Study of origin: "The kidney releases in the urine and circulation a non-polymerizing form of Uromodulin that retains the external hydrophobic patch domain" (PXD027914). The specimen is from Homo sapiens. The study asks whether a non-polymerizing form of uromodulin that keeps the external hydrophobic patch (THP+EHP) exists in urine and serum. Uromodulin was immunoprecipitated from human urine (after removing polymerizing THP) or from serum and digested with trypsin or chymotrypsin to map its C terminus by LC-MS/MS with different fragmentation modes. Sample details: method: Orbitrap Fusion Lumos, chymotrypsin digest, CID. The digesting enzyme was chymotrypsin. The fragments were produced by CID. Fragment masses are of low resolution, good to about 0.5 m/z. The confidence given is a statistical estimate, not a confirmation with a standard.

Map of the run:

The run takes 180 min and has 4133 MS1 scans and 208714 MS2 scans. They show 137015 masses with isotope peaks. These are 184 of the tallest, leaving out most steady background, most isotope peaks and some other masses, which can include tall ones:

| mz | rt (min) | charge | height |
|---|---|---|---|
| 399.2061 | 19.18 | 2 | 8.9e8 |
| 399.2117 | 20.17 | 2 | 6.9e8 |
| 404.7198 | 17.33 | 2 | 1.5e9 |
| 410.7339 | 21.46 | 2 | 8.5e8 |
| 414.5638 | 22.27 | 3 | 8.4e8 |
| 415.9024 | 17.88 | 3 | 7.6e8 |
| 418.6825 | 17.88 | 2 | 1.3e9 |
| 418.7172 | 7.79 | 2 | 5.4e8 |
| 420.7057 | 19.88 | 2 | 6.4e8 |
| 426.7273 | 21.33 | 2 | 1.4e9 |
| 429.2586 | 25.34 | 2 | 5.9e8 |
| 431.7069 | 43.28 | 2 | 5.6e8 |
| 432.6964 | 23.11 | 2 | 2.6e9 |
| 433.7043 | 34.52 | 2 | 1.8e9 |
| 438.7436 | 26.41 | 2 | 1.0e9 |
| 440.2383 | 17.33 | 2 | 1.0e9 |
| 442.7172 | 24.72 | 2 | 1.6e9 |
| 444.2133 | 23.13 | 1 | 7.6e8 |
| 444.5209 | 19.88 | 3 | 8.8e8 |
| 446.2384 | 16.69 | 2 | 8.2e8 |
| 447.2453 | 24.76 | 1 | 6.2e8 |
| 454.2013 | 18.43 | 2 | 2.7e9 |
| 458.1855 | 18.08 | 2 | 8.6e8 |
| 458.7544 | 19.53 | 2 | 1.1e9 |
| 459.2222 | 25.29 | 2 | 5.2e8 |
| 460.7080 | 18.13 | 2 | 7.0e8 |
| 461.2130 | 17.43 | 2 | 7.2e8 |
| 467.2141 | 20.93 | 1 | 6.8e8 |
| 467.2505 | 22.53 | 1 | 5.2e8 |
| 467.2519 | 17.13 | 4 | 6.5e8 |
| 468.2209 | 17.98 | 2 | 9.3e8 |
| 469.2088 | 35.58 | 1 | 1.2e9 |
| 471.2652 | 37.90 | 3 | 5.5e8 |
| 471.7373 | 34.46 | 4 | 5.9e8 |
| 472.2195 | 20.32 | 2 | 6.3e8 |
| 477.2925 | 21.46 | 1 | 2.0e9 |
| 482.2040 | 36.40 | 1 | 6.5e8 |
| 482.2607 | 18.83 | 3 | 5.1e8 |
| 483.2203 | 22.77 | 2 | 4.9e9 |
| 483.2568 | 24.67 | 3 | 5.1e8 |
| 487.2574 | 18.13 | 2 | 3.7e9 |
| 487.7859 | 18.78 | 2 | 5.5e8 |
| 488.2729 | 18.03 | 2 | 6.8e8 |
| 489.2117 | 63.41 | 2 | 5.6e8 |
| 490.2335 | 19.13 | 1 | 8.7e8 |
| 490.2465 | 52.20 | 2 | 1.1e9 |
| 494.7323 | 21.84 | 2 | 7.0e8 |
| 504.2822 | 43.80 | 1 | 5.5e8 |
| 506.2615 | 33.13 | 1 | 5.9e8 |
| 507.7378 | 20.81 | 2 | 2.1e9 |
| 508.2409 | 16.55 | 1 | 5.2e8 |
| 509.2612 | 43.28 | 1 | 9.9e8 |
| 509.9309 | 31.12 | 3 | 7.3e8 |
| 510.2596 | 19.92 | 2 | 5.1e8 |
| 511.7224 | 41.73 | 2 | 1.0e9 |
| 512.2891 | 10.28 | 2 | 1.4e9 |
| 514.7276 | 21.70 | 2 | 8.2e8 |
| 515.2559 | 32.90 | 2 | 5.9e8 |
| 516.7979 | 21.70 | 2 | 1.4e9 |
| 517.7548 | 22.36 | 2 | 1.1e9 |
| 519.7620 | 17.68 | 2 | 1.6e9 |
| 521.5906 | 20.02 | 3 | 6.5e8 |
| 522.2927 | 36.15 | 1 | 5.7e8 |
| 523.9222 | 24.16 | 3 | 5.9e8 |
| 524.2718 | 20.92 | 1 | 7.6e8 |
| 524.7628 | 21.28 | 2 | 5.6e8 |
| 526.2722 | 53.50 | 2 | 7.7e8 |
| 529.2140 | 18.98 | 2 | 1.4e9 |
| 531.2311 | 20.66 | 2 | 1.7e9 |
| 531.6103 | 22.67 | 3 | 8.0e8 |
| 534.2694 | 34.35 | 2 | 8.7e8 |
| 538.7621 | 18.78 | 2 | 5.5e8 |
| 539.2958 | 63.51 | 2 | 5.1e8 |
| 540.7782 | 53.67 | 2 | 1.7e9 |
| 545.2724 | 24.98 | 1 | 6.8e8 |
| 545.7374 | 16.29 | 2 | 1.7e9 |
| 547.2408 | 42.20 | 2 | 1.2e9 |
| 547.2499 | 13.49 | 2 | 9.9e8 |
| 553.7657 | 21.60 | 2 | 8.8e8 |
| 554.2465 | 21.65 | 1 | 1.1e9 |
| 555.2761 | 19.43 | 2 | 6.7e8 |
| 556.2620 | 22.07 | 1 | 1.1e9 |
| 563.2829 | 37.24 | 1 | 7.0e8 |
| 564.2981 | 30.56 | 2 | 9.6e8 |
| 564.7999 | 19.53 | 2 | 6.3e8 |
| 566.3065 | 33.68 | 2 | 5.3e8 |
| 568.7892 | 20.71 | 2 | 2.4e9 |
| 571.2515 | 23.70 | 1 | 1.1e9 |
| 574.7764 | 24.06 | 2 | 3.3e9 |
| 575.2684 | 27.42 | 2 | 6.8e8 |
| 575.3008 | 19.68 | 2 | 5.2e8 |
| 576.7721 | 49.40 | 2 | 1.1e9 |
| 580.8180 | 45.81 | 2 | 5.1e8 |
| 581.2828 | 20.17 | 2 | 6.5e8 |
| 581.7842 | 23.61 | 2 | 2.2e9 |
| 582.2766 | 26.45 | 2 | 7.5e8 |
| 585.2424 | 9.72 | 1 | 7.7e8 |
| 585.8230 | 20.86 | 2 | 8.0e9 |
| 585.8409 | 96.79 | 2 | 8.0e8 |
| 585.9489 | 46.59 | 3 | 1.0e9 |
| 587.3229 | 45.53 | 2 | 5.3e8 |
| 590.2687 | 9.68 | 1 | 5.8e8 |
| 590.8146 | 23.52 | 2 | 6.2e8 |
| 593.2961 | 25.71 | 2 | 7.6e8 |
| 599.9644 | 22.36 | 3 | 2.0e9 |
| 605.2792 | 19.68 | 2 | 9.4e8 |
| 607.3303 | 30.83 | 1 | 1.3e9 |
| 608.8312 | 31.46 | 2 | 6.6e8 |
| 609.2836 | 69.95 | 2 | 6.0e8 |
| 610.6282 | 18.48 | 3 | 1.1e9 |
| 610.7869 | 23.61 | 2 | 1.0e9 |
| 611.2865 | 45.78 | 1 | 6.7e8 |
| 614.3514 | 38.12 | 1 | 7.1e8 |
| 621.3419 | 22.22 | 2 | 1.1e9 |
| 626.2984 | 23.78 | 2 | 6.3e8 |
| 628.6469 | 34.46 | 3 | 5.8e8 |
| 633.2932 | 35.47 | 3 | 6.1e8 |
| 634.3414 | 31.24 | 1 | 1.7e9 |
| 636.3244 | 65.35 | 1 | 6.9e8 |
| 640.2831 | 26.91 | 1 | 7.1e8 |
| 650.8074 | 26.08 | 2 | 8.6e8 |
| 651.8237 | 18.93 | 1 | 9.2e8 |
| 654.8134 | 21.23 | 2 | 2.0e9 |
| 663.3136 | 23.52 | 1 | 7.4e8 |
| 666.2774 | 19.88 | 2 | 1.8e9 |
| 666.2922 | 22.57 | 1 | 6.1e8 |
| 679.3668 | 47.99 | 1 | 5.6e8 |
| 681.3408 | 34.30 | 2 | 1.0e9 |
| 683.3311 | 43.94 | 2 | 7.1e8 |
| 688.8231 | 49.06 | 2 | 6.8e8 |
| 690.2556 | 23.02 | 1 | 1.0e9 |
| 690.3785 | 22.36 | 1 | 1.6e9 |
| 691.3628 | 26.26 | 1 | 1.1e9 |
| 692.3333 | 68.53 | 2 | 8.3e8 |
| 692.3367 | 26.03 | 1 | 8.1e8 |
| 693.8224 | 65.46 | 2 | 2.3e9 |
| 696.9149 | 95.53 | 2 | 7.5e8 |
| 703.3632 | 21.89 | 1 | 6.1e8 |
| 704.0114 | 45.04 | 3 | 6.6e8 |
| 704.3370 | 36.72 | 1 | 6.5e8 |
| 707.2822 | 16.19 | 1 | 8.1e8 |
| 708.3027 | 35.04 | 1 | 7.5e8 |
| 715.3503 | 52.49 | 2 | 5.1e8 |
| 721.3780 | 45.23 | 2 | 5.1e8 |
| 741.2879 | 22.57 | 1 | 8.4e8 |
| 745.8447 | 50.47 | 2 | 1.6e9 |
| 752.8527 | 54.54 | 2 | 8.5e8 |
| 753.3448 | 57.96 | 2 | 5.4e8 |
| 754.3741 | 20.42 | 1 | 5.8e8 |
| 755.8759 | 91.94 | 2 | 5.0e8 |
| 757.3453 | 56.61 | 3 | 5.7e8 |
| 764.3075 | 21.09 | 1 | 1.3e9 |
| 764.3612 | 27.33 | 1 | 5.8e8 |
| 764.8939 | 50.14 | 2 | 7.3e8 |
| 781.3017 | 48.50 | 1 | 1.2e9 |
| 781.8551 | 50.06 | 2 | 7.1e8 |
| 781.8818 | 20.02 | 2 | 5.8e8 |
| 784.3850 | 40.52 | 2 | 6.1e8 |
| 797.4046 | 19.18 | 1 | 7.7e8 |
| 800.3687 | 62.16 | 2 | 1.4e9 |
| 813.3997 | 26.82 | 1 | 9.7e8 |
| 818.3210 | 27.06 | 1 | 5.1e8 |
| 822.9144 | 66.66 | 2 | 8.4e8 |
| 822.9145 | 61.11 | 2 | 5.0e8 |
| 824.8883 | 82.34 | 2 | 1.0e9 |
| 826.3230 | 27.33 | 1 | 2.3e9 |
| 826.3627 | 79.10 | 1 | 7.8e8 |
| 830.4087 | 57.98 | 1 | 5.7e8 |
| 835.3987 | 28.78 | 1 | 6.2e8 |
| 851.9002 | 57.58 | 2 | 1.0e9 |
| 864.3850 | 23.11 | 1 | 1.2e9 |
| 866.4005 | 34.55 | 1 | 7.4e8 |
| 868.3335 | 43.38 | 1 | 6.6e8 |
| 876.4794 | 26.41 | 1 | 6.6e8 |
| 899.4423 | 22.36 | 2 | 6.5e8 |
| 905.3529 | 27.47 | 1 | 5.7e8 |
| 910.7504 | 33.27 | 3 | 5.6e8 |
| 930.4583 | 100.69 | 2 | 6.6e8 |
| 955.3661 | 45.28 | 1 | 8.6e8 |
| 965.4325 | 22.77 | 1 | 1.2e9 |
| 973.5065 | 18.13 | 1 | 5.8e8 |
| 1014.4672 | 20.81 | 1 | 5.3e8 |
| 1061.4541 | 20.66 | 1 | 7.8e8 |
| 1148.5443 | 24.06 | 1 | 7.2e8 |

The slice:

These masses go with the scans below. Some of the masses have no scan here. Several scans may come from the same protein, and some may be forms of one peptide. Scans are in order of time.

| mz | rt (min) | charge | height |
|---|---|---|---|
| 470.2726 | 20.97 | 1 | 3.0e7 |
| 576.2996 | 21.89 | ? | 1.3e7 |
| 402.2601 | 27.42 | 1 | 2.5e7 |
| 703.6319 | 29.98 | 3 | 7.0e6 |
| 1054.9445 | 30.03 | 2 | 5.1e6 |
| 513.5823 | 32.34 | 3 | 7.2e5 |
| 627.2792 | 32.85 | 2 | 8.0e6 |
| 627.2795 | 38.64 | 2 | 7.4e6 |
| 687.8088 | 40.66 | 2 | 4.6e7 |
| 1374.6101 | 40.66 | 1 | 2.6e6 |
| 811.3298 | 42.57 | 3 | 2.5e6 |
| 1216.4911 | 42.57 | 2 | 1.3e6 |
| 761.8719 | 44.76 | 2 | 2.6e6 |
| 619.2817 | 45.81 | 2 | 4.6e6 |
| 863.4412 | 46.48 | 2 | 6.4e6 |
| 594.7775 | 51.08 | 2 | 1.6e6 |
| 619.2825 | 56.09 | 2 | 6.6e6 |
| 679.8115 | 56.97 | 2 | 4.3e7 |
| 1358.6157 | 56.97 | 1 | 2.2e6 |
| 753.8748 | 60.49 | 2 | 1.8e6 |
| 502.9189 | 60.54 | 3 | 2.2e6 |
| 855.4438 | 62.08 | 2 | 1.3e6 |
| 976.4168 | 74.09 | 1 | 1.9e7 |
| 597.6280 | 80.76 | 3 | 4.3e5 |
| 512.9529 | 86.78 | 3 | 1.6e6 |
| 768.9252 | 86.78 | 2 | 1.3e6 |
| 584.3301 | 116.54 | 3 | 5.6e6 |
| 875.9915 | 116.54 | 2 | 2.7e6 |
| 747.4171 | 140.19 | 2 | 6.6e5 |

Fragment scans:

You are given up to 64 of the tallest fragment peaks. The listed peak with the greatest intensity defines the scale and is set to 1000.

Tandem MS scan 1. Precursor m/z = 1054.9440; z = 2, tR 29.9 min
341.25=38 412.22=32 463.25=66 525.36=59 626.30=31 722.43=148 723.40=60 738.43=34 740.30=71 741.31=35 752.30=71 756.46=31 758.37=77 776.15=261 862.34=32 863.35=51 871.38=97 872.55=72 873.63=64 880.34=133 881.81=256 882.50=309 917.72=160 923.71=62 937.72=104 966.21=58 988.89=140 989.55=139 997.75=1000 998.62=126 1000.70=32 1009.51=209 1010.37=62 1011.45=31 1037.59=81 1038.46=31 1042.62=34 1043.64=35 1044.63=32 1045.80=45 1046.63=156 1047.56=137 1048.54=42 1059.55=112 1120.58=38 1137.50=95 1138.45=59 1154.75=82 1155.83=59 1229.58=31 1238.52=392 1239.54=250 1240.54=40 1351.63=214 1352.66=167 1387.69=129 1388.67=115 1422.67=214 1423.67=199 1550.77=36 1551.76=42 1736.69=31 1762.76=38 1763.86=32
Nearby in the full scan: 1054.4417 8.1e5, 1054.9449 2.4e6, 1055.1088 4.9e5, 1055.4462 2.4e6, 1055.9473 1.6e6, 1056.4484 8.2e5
Peak annotations:
y4	463.25
y6	752.30
y7	880.34
y8	1009.51
y9	1137.50
y10	1238.52
y11	1351.63
y12	1422.67
y13	1550.77
y13++	776.15
y15	1762.76
y15++	881.81
y16++	917.72
y17++	997.75
b7	758.37
b8	871.38
b11	1229.58
b16++	937.72
y7-H2O	862.34
y7-NH3	863.35
y9-NH3	1120.58
b7-H2O	740.30
y8 13C	1010.37
y9 13C	1138.45
y10 13C	1239.54
y11 13C	1352.66
y12 13C	1423.67
y13 13C	1551.76
y15 13C	1763.86
ID: DC[Carbamidomethyl]APDKAITQEQC[Carbamidomethyl]EARGC[Carbamidomethyl]
ID confidence: 99%
Also possible: n/a
Protein: Lysosomal alpha-glucosidase (GAA, P10253)

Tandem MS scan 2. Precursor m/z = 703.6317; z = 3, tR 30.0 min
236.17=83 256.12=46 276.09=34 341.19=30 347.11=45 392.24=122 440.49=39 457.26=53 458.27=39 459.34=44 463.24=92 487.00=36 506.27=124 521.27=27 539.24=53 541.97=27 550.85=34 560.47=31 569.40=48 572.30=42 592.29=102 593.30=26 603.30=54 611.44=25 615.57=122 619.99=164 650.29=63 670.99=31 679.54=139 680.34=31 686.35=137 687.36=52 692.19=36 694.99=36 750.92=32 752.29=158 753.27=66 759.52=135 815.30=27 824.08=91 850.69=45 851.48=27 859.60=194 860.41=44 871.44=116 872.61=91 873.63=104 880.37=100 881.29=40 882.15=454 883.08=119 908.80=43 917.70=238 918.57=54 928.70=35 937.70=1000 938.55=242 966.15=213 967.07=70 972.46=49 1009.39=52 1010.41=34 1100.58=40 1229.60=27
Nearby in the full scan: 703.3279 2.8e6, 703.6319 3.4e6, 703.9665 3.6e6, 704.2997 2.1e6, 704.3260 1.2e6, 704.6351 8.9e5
The same neutral mass as scan 1, in a different charge state and at about the same time. Recurring here: that scan's b11, b16++, y4, y6, y7, y8, y15++ and y16++.
Peak annotations:
y2	236.17
y3	392.24
y4	463.24
y5	592.29
y6	752.29
y7	880.37
y8	1009.39
y9++	569.40
y10++	619.99
y15++	882.15
y16++	917.70
b2	276.09
b3	347.11
b8	871.44
b9	972.46
b9++	487.00
b10	1100.58
b10++	550.85
b11	1229.60
b11++	615.57
b12++	679.54
b13++	759.52
b14++	824.08
b15++	859.60
b16++	937.70
b17++	966.15
y5 13C	593.30
y6 13C	753.27
y7 13C	881.29
y8 13C	1010.41
ID: DC[Carbamidomethyl]APDKAITQEQC[Carbamidomethyl]EARGC[Carbamidomethyl]
ID confidence: 99%
Also possible: n/a
Protein: Lysosomal alpha-glucosidase (GAA, P10253)

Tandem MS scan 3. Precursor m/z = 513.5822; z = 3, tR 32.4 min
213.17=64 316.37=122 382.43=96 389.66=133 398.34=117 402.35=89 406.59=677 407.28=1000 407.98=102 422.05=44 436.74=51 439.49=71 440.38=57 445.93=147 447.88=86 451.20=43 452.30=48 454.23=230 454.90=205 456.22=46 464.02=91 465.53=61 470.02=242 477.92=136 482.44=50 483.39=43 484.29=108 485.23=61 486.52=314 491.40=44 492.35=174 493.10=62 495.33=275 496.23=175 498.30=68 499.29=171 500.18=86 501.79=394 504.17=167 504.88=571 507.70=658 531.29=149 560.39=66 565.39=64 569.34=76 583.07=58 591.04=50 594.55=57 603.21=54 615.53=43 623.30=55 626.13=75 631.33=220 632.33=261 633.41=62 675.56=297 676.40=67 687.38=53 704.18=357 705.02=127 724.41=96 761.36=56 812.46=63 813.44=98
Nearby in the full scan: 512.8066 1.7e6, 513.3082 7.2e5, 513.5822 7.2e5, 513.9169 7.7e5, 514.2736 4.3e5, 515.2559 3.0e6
Peak annotations:
y3	402.35
y4	531.29
y5	632.33
y7++	454.90
b4	484.29
b5	631.33
b5++	316.37
b6++	389.66
b7++	454.23
b8++	504.88
b11++	704.18
b11+++	470.02
p-H2O+++	507.70
y5 13C	633.41
ID: RLDVM[Oxidation]M[Oxidation]ETENRL
ID confidence: 99%
Also possible: n/a
Protein: Lysosomal alpha-glucosidase (GAA, P10253)

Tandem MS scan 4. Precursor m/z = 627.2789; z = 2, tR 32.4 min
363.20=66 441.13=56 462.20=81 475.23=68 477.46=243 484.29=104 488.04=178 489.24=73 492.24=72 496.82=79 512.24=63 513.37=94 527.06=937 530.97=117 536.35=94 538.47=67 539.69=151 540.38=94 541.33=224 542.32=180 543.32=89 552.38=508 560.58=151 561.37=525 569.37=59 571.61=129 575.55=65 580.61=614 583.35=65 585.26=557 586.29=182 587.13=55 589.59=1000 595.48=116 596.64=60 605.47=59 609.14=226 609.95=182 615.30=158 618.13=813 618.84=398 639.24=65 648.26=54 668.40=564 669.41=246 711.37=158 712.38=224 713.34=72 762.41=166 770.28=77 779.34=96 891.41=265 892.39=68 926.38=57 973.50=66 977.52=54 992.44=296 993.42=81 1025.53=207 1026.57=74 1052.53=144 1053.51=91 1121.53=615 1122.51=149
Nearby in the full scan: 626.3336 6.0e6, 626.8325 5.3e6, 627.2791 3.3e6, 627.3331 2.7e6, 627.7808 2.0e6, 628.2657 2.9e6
Peak annotations:
y3	363.20
y4	492.24
y5	639.24
y6	770.28
b4	484.29
b5	615.30
b6	762.41
b7	891.41
b8	992.44
b9	1121.53
b9++	561.37
y4-NH3	475.23
p-H2O++	618.13
b7 13C	892.39
b8 13C	993.42
b9 13C	1122.51
ID: RLDVMM[Oxidation]ETEN
ID confidence: 95%
Also possible: n/a
Protein: Lysosomal alpha-glucosidase (GAA, P10253)

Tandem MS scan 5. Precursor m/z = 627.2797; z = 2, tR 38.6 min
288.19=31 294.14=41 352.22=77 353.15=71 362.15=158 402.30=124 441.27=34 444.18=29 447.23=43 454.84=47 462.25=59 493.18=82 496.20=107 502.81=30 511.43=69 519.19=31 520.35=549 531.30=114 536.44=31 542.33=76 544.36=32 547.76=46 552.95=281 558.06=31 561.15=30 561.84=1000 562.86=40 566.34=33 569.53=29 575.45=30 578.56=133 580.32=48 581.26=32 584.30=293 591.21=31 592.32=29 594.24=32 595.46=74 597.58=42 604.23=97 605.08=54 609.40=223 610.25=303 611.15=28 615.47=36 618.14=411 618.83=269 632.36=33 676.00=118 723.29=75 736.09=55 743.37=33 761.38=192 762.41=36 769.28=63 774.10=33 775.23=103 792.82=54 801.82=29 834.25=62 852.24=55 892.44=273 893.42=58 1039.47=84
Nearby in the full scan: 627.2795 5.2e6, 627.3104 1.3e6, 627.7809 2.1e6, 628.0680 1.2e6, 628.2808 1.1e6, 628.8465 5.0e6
Relative to scan 3, this peptide measures about 285.18 Da lighter. Shared peaks include scan 3's y3, y4 and y5. Shifted by that mass, divided by the ion's charge: that scan's b11++ to 561.84 (b9++ here).
Peak annotations:
y2	288.19
y3	402.30
y4	531.30
y5	632.36
y6	761.38
y7	892.44
y8	1039.47
y8++	520.35
b3	362.15
b4	493.18
b6	723.29
b7	852.24
b9++	561.84
y6-H2O	743.37
b5-H2O	604.23
b7-H2O	834.25
a5	594.24
p-H2O++	618.14
y6 13C	762.41
y7 13C	893.42
ID: DVM[Oxidation]METENRL
ID confidence: 98%
Also possible: n/a
Protein: Lysosomal alpha-glucosidase (GAA, P10253)

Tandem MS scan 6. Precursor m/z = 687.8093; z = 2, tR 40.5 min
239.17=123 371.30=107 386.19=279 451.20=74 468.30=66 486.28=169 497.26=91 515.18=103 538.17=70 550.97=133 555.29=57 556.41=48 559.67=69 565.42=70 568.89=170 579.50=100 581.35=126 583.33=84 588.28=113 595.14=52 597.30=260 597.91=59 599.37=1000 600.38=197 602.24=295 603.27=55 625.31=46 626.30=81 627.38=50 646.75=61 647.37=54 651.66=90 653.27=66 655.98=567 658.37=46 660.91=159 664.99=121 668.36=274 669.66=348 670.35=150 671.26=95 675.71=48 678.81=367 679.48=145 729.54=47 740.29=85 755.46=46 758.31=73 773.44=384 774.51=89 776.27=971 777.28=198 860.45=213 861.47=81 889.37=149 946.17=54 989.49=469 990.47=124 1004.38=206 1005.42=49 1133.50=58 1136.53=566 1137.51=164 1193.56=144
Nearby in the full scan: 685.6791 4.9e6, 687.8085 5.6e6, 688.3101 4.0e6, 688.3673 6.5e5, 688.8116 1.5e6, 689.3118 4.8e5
Peak annotations:
y2	239.17
y3	386.19
y4	515.18
y5	602.24
y7	776.27
y8	889.37
y9	1004.38
y10	1133.50
b3	371.30
b4	486.28
b5	599.37
b7	773.44
b8	860.45
b9	989.49
b10	1136.53
b10++	568.89
b11	1193.56
b11++	597.30
y4-H2O	497.26
y7-H2O	758.31
b4-H2O	468.30
b5-H2O	581.35
b6-H2O	668.36
b7-H2O	755.46
a6	658.37
p-H2O++	678.81
b5 13C	600.38
y5 13C	603.27
b7 13C	774.51
y7 13C	777.28
b8 13C	861.47
b9 13C	990.47
y9 13C	1005.42
b10 13C	1137.51
ID: KLEN[Deamidated]LSSSEM[Oxidation]GY
ID confidence: 99%
Also possible: n/a
Protein: Lysosomal alpha-glucosidase (GAA, P10253)

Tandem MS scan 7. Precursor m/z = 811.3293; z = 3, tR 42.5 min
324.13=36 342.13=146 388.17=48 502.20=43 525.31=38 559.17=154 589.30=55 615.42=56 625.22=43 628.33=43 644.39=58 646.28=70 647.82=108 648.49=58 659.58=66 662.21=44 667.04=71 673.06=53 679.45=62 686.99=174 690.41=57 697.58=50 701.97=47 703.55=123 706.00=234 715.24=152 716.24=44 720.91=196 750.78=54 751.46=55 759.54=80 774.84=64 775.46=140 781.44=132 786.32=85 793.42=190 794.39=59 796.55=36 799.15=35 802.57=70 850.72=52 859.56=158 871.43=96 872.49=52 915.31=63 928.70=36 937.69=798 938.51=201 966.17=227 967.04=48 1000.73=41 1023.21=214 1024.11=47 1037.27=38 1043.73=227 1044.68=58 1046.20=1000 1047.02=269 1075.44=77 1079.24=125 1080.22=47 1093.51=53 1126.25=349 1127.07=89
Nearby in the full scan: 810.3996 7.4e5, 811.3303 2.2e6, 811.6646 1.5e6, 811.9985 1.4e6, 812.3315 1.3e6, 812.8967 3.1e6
Relative to scan 1, this peptide measures about 323.09 Da heavier. The peaks in common include scan 1's b8. Moved by the same mass, divided by the ion's charge: that scan's y4 to 786.32 (y6 here), y6 to 1075.44 (y8 here), y15++ to 1043.73 (y17++ here), y16++ to 1079.24 (y18++ here).
Peak annotations:
y2	342.13
y3	502.20
y5	715.24
y6	786.32
y7	915.31
y8	1075.44
y12++	781.44
y17++	1043.73
y18++	1079.24
b8	871.43
b11++	615.42
b12++	679.45
b15++	859.56
b17++	966.17
b18++	1046.20
b19++	1126.25
y2-H2O	324.13
y4 or b5	559.17
y15++ or b16++	937.69
y5 13C	716.24
b8 13C	872.49
ID: DC[Carbamidomethyl]APDKAITQEQC[Carbamidomethyl]EARGC[Carbamidomethyl]C[Carbamidomethyl]Y
ID confidence: 99%
Also possible: n/a
Protein: Lysosomal alpha-glucosidase (GAA, P10253)

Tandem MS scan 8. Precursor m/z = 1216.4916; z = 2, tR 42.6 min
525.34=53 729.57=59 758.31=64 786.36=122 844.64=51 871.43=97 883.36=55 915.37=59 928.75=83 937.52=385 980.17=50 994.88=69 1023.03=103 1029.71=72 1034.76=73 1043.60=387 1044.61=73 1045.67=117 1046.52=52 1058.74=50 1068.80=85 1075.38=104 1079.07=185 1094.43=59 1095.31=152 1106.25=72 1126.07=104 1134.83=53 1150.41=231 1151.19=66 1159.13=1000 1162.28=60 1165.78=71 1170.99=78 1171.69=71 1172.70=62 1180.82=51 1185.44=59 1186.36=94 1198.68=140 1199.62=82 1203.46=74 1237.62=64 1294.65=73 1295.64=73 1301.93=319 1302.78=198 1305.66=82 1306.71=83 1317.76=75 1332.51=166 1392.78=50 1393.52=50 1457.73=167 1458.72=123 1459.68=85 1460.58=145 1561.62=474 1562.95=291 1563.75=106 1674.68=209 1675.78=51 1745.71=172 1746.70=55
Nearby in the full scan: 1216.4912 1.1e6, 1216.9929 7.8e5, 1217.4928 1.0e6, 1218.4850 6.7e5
Same neutral mass as scan 7, at another charge and at about the same time. Recurring here: that scan's b8, b19++, y6, y7, y8, y17++ and y18++.
Peak annotations:
y6	786.36
y7	915.37
y8	1075.38
y9	1203.46
y10	1332.51
y11	1460.58
y12	1561.62
y13	1674.68
y14	1745.71
y16++	994.88
y17++	1043.60
y18++	1079.07
y19++	1159.13
b7	758.31
b8	871.43
b19++	1126.07
y9-H2O	1185.44
y9-NH3	1186.36
y15++ or b16++	937.52
y13 13C	1675.78
y14 13C	1746.70
ID: DC[Carbamidomethyl]APDKAITQEQC[Carbamidomethyl]EARGC[Carbamidomethyl]C[Carbamidomethyl]Y
ID confidence: 99%
Also possible: n/a
Protein: Lysosomal alpha-glucosidase (GAA, P10253)

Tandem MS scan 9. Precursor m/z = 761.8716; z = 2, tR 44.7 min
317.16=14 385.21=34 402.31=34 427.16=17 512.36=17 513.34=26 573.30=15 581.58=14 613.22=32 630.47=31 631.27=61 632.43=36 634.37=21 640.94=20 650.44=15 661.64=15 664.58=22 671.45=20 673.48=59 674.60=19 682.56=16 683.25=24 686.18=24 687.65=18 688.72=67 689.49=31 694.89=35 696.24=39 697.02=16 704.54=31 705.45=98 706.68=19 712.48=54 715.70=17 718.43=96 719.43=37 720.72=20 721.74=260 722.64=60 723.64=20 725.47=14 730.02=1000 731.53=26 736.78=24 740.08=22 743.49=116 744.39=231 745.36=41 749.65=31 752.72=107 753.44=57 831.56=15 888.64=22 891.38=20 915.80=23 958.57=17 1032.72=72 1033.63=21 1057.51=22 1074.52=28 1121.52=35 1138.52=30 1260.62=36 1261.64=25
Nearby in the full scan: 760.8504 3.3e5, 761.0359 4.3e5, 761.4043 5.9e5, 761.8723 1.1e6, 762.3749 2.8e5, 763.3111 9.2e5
Peak annotations:
y3	402.31
y9	1138.52
b5	631.27
b7	891.38
y4-H2O	513.34
y6-H2O	743.49
b6-H2O or y6-NH3	744.39
p-H2O++	752.72
ID: RLDVM[Oxidation]METENRL
ID confidence: 80%
Also possible: RLDVMM[Oxidation]ETENRL [5%]
Protein: Lysosomal alpha-glucosidase (GAA, P10253)

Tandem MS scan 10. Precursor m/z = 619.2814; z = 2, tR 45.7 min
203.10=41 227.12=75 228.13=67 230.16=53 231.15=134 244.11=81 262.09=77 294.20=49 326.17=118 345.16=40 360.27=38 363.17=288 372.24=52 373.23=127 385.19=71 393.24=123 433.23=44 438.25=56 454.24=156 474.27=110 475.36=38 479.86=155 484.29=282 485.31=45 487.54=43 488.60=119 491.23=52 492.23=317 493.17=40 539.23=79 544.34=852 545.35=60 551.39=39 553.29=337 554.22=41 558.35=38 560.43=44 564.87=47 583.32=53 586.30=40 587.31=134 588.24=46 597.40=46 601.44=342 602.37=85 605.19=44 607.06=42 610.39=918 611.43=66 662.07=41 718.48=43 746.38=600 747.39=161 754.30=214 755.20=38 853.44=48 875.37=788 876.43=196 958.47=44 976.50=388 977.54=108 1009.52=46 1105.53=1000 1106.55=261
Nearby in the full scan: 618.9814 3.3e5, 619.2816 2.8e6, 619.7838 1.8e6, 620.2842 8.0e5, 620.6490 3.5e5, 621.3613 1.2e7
Relative to scan 4, the neutral mass is about 16.00 Da lighter. The peaks in common include scan 4's b4, y3 and y4. Shifted by that mass, divided by the ion's charge: that scan's b6 to 746.38, b7 to 875.37, b8 to 976.50, b9 to 1105.53, b9++ to 553.29.
Peak annotations:
y2	262.09
y3	363.17
y4	492.23
y6	754.30
y7	853.44
b3	385.19
b4	484.29
b6	746.38
b7	875.37
b8	976.50
b9	1105.53
b9++	553.29
y2-H2O	244.11
y3-H2O	345.16
y4-H2O	474.27
y5-H2O	605.19
b5-H2O	597.40
b8-H2O	958.47
a5	587.31
a6	718.48
p-H2O++	610.39
y4-H2O 13C	475.36
b4 13C	485.31
y4 13C	493.17
b6 13C	747.39
y6 13C	755.20
b7 13C	876.43
b8 13C	977.54
b9 13C	1106.55
ID: RLDVMMETEN
ID confidence: 99%
Also possible: n/a
Protein: Lysosomal alpha-glucosidase (GAA, P10253)

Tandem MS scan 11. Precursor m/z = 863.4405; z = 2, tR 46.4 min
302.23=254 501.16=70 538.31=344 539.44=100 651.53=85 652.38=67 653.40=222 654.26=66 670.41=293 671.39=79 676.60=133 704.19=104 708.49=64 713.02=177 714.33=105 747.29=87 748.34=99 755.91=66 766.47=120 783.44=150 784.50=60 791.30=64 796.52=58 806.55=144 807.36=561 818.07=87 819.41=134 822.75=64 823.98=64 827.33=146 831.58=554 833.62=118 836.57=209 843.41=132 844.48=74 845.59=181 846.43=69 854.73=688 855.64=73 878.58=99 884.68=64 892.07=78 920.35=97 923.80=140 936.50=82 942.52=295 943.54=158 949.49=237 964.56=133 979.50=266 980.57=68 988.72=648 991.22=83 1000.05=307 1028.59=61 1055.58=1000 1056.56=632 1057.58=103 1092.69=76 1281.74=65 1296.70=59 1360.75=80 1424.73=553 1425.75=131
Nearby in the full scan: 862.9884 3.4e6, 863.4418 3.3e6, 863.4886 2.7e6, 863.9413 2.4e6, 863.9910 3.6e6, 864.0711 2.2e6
Peak annotations:
y2	302.23
y15++	807.36
b5	538.31
b7	708.49
b8	836.57
b10	964.56
b11	1092.69
b13	1296.70
b14	1424.73
b14++	713.02
b8-NH3	819.41
p-H2O++	854.73
b5 13C	539.44
b14 13C	1425.75
ID: IPAKQGLQGAQM[Oxidation]GQPW
ID confidence: 99%
Also possible: n/a
Protein: Lysosomal alpha-glucosidase (GAA, P10253)

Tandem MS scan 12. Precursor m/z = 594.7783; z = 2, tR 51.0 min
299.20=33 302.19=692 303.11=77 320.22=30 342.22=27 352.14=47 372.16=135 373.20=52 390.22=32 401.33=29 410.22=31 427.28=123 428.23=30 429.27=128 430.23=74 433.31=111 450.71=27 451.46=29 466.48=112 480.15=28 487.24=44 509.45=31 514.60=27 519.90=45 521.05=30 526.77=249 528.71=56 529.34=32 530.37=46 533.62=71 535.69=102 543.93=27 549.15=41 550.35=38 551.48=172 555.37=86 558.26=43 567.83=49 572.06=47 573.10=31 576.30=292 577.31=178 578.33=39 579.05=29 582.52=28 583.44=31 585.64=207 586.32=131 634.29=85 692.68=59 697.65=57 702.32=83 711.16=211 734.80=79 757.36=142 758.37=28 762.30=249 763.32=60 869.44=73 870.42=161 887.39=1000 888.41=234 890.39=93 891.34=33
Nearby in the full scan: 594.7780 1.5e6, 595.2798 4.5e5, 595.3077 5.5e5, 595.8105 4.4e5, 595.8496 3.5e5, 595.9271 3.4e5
Compared with scan 11, this peptide measures about 537.32 Da lighter. Recurring here: scan 11's y2. Moved by the same mass: scan 11's b8 to 299.20 (b3 here), b10 to 427.28 (b5 here), b11 to 555.37 (b6 here), b14 to 887.39 (b9 here).
Peak annotations:
y2	302.19
y3	430.23
y4	487.24
y5	634.29
y6	762.30
y8	890.39
b3	299.20
b5	427.28
b6	555.37
b7	702.32
b9	887.39
b5-NH3	410.22
b9-H2O	869.44
b9-NH3	870.42
p-H2O++	585.64
b5 13C	428.23
y6 13C	763.32
b9 13C	888.41
y8 13C	891.34
ID: GLQGAQM[Oxidation]GQPW
ID confidence: 99%
Also possible: n/a
Protein: Lysosomal alpha-glucosidase (GAA, P10253)

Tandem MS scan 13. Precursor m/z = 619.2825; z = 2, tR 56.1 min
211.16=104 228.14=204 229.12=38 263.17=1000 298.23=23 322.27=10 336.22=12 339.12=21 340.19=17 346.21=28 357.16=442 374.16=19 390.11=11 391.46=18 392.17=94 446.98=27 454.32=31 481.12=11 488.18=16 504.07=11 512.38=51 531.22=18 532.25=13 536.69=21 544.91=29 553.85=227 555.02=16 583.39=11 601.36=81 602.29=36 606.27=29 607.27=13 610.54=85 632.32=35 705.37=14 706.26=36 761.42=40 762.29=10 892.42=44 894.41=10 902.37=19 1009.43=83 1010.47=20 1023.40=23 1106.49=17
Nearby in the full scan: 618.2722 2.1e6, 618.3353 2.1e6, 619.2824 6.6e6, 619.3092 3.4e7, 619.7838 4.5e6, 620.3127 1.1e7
Relative to scan 5, the neutral mass is about 15.99 Da lighter. The peaks in common include that scan's y5, y6 and y7. Moved by the same mass, divided by the ion's charge: that scan's b3 to 346.21, b9++ to 553.85, y8 to 1023.40, y8++ to 512.38.
Peak annotations:
y5	632.32
y6	761.42
y7	892.42
y7++	446.98
y8	1023.40
y8++	512.38
b3	346.21
b5	606.27
b9	1106.49
b9++	553.85
p-H2O++	610.54
b5 13C	607.27
y6 13C	762.29
ID: DVMMETENRL
ID confidence: 99%
Also possible: n/a
Protein: Lysosomal alpha-glucosidase (GAA, P10253)

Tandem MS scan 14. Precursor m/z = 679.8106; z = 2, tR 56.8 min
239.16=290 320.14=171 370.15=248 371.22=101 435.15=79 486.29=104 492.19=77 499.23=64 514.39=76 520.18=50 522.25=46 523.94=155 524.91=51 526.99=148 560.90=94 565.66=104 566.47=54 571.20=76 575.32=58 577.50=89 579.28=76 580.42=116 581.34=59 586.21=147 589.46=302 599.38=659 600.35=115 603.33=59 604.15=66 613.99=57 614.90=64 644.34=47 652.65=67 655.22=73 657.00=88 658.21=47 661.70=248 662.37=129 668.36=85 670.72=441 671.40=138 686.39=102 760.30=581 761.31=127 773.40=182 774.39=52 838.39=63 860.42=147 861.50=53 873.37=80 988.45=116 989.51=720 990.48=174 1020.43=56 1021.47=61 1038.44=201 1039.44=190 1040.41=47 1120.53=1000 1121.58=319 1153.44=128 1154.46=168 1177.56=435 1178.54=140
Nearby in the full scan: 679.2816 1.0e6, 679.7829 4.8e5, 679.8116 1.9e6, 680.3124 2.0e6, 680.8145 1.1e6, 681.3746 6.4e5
Compared with scan 6, this peptide measures about 16.00 Da lighter. Shared peaks include scan 6's b3, b4, b5, b7, b8, b9 and y2. Moved by the same mass, divided by the ion's charge: that scan's b10 to 1120.53, b10++ to 560.90, b11 to 1177.56, b11++ to 589.46, y3 to 370.15.
Peak annotations:
y2	239.16
y3	370.15
y4	499.23
y5	586.21
y7	760.30
y8	873.37
y9	988.45
b3	371.22
b4	486.29
b5	599.38
b6	686.39
b7	773.40
b8	860.42
b9	989.51
b10	1120.53
b10++	560.90
b11	1177.56
b11++	589.46
y6-H2O	655.22
b6-H2O	668.36
p-H2O++	670.72
b5 13C	600.35
y7 13C	761.31
b7 13C	774.39
b8 13C	861.50
b9 13C	990.48
b10 13C	1121.58
b11 13C	1178.54
ID: KLEN[Deamidated]LSSSEMGY
ID confidence: 98%
Also possible: n/a
Protein: Lysosomal alpha-glucosidase (GAA, P10253)

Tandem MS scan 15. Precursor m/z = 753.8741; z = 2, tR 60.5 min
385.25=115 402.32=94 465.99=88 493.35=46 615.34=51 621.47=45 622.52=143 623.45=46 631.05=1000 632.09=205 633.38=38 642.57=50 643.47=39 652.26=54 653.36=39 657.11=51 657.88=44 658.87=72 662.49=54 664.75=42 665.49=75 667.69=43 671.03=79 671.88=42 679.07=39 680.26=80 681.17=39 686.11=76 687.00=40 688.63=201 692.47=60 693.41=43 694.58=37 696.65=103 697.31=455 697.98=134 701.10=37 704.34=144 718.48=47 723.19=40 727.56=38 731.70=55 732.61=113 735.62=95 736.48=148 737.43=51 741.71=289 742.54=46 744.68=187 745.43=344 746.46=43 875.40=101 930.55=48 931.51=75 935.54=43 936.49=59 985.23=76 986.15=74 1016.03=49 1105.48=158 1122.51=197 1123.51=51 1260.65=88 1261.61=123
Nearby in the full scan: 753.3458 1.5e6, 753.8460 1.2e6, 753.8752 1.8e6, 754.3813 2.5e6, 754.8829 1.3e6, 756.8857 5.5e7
Relative to scan 10, the neutral mass is about 269.19 Da heavier. Shared peaks include scan 10's b3, b7 and b9. Moved by the same mass: that scan's y7 to 1122.51 (y9 here).
Peak annotations:
y3	402.32
y9	1122.51
b3	385.25
b7	875.40
b9	1105.48
p-H2O++	744.68
y9 13C	1123.51
ID: RLDVMMETENRL
ID confidence: 99%
Also possible: n/a
Protein: Lysosomal alpha-glucosidase (GAA, P10253)

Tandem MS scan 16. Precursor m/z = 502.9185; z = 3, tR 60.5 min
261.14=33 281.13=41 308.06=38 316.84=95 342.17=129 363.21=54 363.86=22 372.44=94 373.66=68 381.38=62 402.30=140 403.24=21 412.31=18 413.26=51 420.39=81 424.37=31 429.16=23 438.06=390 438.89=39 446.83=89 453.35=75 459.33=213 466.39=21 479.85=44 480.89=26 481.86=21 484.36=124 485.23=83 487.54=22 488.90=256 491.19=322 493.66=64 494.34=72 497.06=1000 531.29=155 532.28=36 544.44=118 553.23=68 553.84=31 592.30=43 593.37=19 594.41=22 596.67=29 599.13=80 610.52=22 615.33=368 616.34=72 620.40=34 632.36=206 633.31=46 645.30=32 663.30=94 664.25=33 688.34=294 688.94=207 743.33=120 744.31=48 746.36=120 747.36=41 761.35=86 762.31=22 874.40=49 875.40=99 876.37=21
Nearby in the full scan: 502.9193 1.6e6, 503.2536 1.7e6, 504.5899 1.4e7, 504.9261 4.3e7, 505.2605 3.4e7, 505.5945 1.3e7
Against scan 3, the neutral mass is about 31.99 Da lighter. Recurring here: that scan's b4, y3, y4 and y5. Shifted by that mass, divided by the ion's charge: that scan's b7++ to 438.06, b8++ to 488.90, b11++ to 688.34, b11+++ to 459.33.
Peak annotations:
y3	402.30
y4	531.29
y5	632.36
y5++	316.84
y6	761.35
y6++	381.38
y7++	446.83
b4	484.36
b5	615.33
b6	746.36
b7	875.40
b7++	438.06
b8++	488.90
b11++	688.34
b11+++	459.33
y6-H2O	743.33
y6-H2O++	372.44
b9-H2O++	544.44
p-H2O+++	497.06
y3 13C	403.24
y4 13C	532.28
b5 13C	616.34
y5 13C	633.31
b6 13C	747.36
y6 13C	762.31
b7 13C	876.37
ID: RLDVMMETENRL
ID confidence: 99%
Also possible: n/a
Protein: Lysosomal alpha-glucosidase (GAA, P10253)

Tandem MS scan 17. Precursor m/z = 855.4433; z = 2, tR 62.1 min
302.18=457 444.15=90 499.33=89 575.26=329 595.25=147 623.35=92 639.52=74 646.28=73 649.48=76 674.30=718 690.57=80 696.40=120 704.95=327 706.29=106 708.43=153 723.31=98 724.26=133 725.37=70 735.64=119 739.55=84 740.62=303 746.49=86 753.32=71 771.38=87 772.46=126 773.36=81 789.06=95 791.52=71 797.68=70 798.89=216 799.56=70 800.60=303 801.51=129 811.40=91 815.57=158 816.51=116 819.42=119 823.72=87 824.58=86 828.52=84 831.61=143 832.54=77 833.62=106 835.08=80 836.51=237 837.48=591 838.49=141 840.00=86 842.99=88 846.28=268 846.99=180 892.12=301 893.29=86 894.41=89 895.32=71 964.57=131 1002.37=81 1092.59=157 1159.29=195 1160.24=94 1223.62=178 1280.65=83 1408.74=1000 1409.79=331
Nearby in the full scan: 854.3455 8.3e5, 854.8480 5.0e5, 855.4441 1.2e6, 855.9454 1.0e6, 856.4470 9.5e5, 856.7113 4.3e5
Compared with scan 11, this peptide measures about 15.99 Da lighter. Recurring here: scan 11's b7, b8, b10, b11 and y2. Shifted by that mass, divided by the ion's charge: that scan's b13 to 1280.65, b14 to 1408.74, b14++ to 704.95, y15++ to 798.89.
Peak annotations:
y2	302.18
y9	1002.37
y15++	798.89
b6	595.25
b7	708.43
b8	836.51
b10	964.57
b11	1092.59
b12	1223.62
b13	1280.65
b14	1408.74
b14++	704.95
b15++	753.32
b8-NH3	819.42
p-H2O++	846.28
b14 13C	1409.79
ID: IPAKQGLQGAQMGQPW
ID confidence: 99%
Also possible: n/a
Protein: Lysosomal alpha-glucosidase (GAA, P10253)

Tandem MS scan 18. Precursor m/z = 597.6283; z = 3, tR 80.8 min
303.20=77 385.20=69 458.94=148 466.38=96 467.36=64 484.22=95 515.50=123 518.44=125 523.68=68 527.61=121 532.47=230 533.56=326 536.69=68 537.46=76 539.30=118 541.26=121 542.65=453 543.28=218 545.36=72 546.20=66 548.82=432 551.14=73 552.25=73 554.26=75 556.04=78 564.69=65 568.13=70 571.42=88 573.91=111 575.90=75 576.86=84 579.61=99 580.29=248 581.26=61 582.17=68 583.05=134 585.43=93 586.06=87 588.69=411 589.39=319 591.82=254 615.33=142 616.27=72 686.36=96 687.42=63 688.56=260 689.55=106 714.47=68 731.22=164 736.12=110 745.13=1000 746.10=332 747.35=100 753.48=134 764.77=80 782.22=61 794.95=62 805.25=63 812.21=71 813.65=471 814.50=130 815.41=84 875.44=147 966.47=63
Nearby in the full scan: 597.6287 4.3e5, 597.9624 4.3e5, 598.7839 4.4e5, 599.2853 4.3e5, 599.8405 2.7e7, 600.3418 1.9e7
Relative to scan 16, this peptide measures about 284.13 Da heavier. Shared peaks include scan 16's b4, b5, b7 and b11++. Shifted by that mass, divided by the ion's charge: that scan's y3 to 686.36 (y5 here), y5++ to 458.94 (y7++ here), y7++ to 588.69 (y9++ here).
Peak annotations:
y2	303.20
y5	686.36
y7++	458.94
y9++	588.69
b3	385.20
b4	484.22
b5	615.33
b7	875.44
b11++	688.56
b12++	745.13
b13++	813.65
b13+++	542.65
b4-H2O	466.38
p-H2O+++	591.82
b5 13C	616.27
ID: RLDVMMETENRLHF
ID confidence: 99%
Also possible: n/a
Protein: Lysosomal alpha-glucosidase (GAA, P10253)

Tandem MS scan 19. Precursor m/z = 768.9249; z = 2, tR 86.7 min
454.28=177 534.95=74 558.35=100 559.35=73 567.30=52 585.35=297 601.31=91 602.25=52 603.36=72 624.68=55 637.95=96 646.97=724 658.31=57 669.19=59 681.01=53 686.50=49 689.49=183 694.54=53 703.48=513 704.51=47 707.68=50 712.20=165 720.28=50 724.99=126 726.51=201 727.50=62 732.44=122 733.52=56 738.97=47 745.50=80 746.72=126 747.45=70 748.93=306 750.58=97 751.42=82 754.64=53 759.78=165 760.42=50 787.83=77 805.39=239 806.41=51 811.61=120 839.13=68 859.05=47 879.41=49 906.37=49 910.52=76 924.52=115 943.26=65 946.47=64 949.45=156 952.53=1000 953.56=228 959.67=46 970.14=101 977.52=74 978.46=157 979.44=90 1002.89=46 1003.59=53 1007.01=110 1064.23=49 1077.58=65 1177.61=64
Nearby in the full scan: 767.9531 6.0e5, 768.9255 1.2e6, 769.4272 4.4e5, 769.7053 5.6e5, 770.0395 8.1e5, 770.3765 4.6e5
Peak annotations:
y5	585.35
y6	732.44
y7	879.41
y9	1077.58
b6	658.31
b7	805.39
b8	952.53
b10	1177.61
b11++	646.97
b12++	703.48
y5-H2O	567.30
a8	924.52
p-H2O++	759.78
y6 13C	733.52
b7 13C	806.41
b8 13C	953.56
ID: TRTTPTFFPKDIL
ID confidence: 99%
Also possible: n/a
Protein: Lysosomal alpha-glucosidase (GAA, P10253)

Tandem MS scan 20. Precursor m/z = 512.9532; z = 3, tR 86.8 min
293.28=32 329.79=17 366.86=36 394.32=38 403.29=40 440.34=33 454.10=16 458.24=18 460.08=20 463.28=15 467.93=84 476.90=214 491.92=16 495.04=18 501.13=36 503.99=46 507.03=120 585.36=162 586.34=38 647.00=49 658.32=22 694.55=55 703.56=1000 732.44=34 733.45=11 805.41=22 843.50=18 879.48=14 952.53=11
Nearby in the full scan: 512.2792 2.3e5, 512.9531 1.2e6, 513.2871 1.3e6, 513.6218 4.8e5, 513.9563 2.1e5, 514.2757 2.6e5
The same neutral mass as scan 19, in a different charge state and at about the same time. Shared peaks include scan 19's b6, b7, b8, b11++, b12++, y5, y6 and y7.
Peak annotations:
y5	585.36
y5++	293.28
y6	732.44
y6++	366.86
y7	879.48
y7++	440.34
b6	658.32
b7	805.41
b7++	403.29
b8	952.53
b8++	476.90
b11++	647.00
b12++	703.56
b7-H2O++	394.32
b8-H2O++	467.93
b12-H2O++	694.55
p-H2O+++	507.03
y5 13C	586.34
y6 13C	733.45
ID: TRTTPTFFPKDIL
ID confidence: 99%
Also possible: n/a
Protein: Lysosomal alpha-glucosidase (GAA, P10253)

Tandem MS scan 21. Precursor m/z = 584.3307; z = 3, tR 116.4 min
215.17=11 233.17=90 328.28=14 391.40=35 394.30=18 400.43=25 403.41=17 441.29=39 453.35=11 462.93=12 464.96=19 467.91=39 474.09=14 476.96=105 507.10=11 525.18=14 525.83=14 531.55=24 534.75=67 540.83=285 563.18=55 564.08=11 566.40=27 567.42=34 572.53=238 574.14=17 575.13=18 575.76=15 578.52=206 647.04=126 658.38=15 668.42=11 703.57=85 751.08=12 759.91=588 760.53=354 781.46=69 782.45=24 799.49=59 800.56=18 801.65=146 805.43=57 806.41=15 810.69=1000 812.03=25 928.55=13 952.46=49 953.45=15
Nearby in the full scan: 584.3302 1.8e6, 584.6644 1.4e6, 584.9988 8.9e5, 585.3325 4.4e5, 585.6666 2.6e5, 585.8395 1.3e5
Against scan 20, this peptide measures about 214.13 Da heavier. Recurring here: that scan's b7, b8, b8++, b11++ and b12++. Shifted by that mass, divided by the ion's charge: that scan's y5 to 799.49 (y7 here), y5++ to 400.43 (y7++ here).
Peak annotations:
y2	233.17
y7	799.49
y7++	400.43
b7	805.43
b8	952.46
b8++	476.96
b11++	647.04
b12++	703.57
b13++	759.91
b14++	810.69
b14+++	540.83
y4-H2O	441.29
y7-H2O	781.46
y7-H2O++	391.40
b8-H2O++	467.91
b14-H2O++	801.65
p-H2O+++	578.52
y7-H2O 13C	782.45
y7 13C	800.56
b7 13C	806.41
b8 13C	953.45
ID: TRTTPTFFPKDILTL
ID confidence: 99%
Also possible: n/a
Protein: Lysosomal alpha-glucosidase (GAA, P10253)

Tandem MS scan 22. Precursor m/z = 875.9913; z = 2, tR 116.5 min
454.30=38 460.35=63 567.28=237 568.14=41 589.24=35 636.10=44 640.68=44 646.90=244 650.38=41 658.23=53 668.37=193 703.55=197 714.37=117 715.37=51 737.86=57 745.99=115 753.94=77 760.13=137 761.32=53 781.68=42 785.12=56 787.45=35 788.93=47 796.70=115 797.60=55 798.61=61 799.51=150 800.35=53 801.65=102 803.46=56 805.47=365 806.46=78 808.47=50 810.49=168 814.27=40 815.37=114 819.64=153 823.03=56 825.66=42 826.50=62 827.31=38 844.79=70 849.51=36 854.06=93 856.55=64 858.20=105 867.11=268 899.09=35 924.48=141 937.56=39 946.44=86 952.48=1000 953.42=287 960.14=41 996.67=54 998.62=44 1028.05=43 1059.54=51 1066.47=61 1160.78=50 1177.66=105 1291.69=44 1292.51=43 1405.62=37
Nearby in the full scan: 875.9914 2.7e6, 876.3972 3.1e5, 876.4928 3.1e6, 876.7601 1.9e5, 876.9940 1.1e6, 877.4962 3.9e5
Same neutral mass as scan 21, at another charge and at about the same time. The peaks in common include that scan's b7, b8, b12++, b13++, b14++ and y7.
Peak annotations:
y7	799.51
y8	946.44
y11	1291.69
y14++	825.66
b4	460.35
b6	658.23
b7	805.47
b8	952.48
b10	1177.66
b12	1405.62
b12++	703.55
b13++	760.13
b14++	810.49
b7-H2O	787.45
a8	924.48
p-H2O++	867.11
y7 13C	800.35
b7 13C	806.46
b8 13C	953.42
y11 13C	1292.51
ID: TRTTPTFFPKDILTL
ID confidence: 99%
Also possible: n/a
Protein: Lysosomal alpha-glucosidase (GAA, P10253)

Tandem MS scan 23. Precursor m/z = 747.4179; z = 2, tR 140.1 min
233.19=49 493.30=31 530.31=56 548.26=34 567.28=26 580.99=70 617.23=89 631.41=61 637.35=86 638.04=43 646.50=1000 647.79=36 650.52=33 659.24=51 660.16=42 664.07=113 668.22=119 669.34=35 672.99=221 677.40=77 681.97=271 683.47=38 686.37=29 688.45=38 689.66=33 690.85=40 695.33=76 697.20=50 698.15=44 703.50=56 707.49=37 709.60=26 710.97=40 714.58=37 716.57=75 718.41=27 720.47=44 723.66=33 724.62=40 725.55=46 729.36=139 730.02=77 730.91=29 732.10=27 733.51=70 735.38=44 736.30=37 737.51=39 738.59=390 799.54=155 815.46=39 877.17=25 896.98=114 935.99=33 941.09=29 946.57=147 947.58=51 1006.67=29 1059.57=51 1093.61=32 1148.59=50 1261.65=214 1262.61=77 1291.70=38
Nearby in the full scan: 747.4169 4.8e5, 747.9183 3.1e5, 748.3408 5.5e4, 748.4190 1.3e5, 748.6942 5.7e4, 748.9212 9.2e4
Compared with scan 22, this peptide measures about 257.15 Da lighter. The peaks in common include scan 22's y7, y8 and y11. Moved by the same mass, divided by the ion's charge: that scan's b7 to 548.26 (b5 here), b8 to 695.33 (b6 here), b12 to 1148.59 (b10 here), b14++ to 681.97 (b12++ here).
Peak annotations:
y2	233.19
y7	799.54
y8	946.57
y9	1093.61
y11	1291.70
y11++	646.50
b5	548.26
b6	695.33
b10	1148.59
b11	1261.65
b12++	681.97
y11-H2O++	637.35
b5-H2O	530.31
b6-H2O	677.40
b12-H2O++	672.99
p-H2O++	738.59
y8 13C	947.58
b11 13C	1262.61
ID: TTPTFFPKDILTL
ID confidence: 99%
Also possible: n/a
Protein: Lysosomal alpha-glucosidase (GAA, P10253)

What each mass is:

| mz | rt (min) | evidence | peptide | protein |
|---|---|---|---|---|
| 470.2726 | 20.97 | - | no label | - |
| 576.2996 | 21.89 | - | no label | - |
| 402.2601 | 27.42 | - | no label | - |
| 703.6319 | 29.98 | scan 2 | DC[Carbamidomethyl]APDKAITQEQC[Carbamidomethyl]EARGC[Carbamidomethyl] | GAA |
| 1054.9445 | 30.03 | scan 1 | DC[Carbamidomethyl]APDKAITQEQC[Carbamidomethyl]EARGC[Carbamidomethyl] | GAA |
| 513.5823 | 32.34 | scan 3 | RLDVM[Oxidation]M[Oxidation]ETENRL | GAA |
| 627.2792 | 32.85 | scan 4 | RLDVMM[Oxidation]ETEN | GAA |
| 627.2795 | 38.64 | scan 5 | DVM[Oxidation]METENRL | GAA |
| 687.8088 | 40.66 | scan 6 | KLEN[Deamidated]LSSSEM[Oxidation]GY | GAA |
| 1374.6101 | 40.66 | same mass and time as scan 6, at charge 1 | KLEN[Deamidated]LSSSEM[Oxidation]GY | GAA |
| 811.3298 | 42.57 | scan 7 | DC[Carbamidomethyl]APDKAITQEQC[Carbamidomethyl]EARGC[Carbamidomethyl]C[Carbamidomethyl]Y | GAA |
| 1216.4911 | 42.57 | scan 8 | DC[Carbamidomethyl]APDKAITQEQC[Carbamidomethyl]EARGC[Carbamidomethyl]C[Carbamidomethyl]Y | GAA |
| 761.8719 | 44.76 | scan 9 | RLDVM[Oxidation]METENRL (site uncertain) | GAA |
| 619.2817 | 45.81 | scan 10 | RLDVMMETEN | GAA |
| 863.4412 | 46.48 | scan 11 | IPAKQGLQGAQM[Oxidation]GQPW | GAA |
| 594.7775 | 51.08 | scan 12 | GLQGAQM[Oxidation]GQPW | GAA |
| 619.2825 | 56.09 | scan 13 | DVMMETENRL | GAA |
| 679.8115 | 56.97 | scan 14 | KLEN[Deamidated]LSSSEMGY | GAA |
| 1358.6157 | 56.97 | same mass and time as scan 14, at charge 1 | KLEN[Deamidated]LSSSEMGY | GAA |
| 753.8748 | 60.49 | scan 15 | RLDVMMETENRL | GAA |
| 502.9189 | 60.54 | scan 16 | RLDVMMETENRL | GAA |
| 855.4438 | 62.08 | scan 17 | IPAKQGLQGAQMGQPW | GAA |
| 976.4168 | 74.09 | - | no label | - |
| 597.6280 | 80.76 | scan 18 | RLDVMMETENRLHF | GAA |
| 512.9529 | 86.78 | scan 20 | TRTTPTFFPKDIL | GAA |
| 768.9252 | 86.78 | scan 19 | TRTTPTFFPKDIL | GAA |
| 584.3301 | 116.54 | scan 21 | TRTTPTFFPKDILTL | GAA |
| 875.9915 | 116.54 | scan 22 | TRTTPTFFPKDILTL | GAA |
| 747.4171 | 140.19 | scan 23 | TTPTFFPKDILTL | GAA |

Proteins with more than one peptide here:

- Scans 1, 2, 3, 4, 5, 6, 7, 8, 9, 10, 11, 12, 13, 14, 15, 16, 17, 18, 19, 20, 21, 22 and 23: 12 peptides of Lysosomal alpha-glucosidase (GAA, P10253). These scans cover residues 91-126, 137-148 and 153-181 of its 952 residues.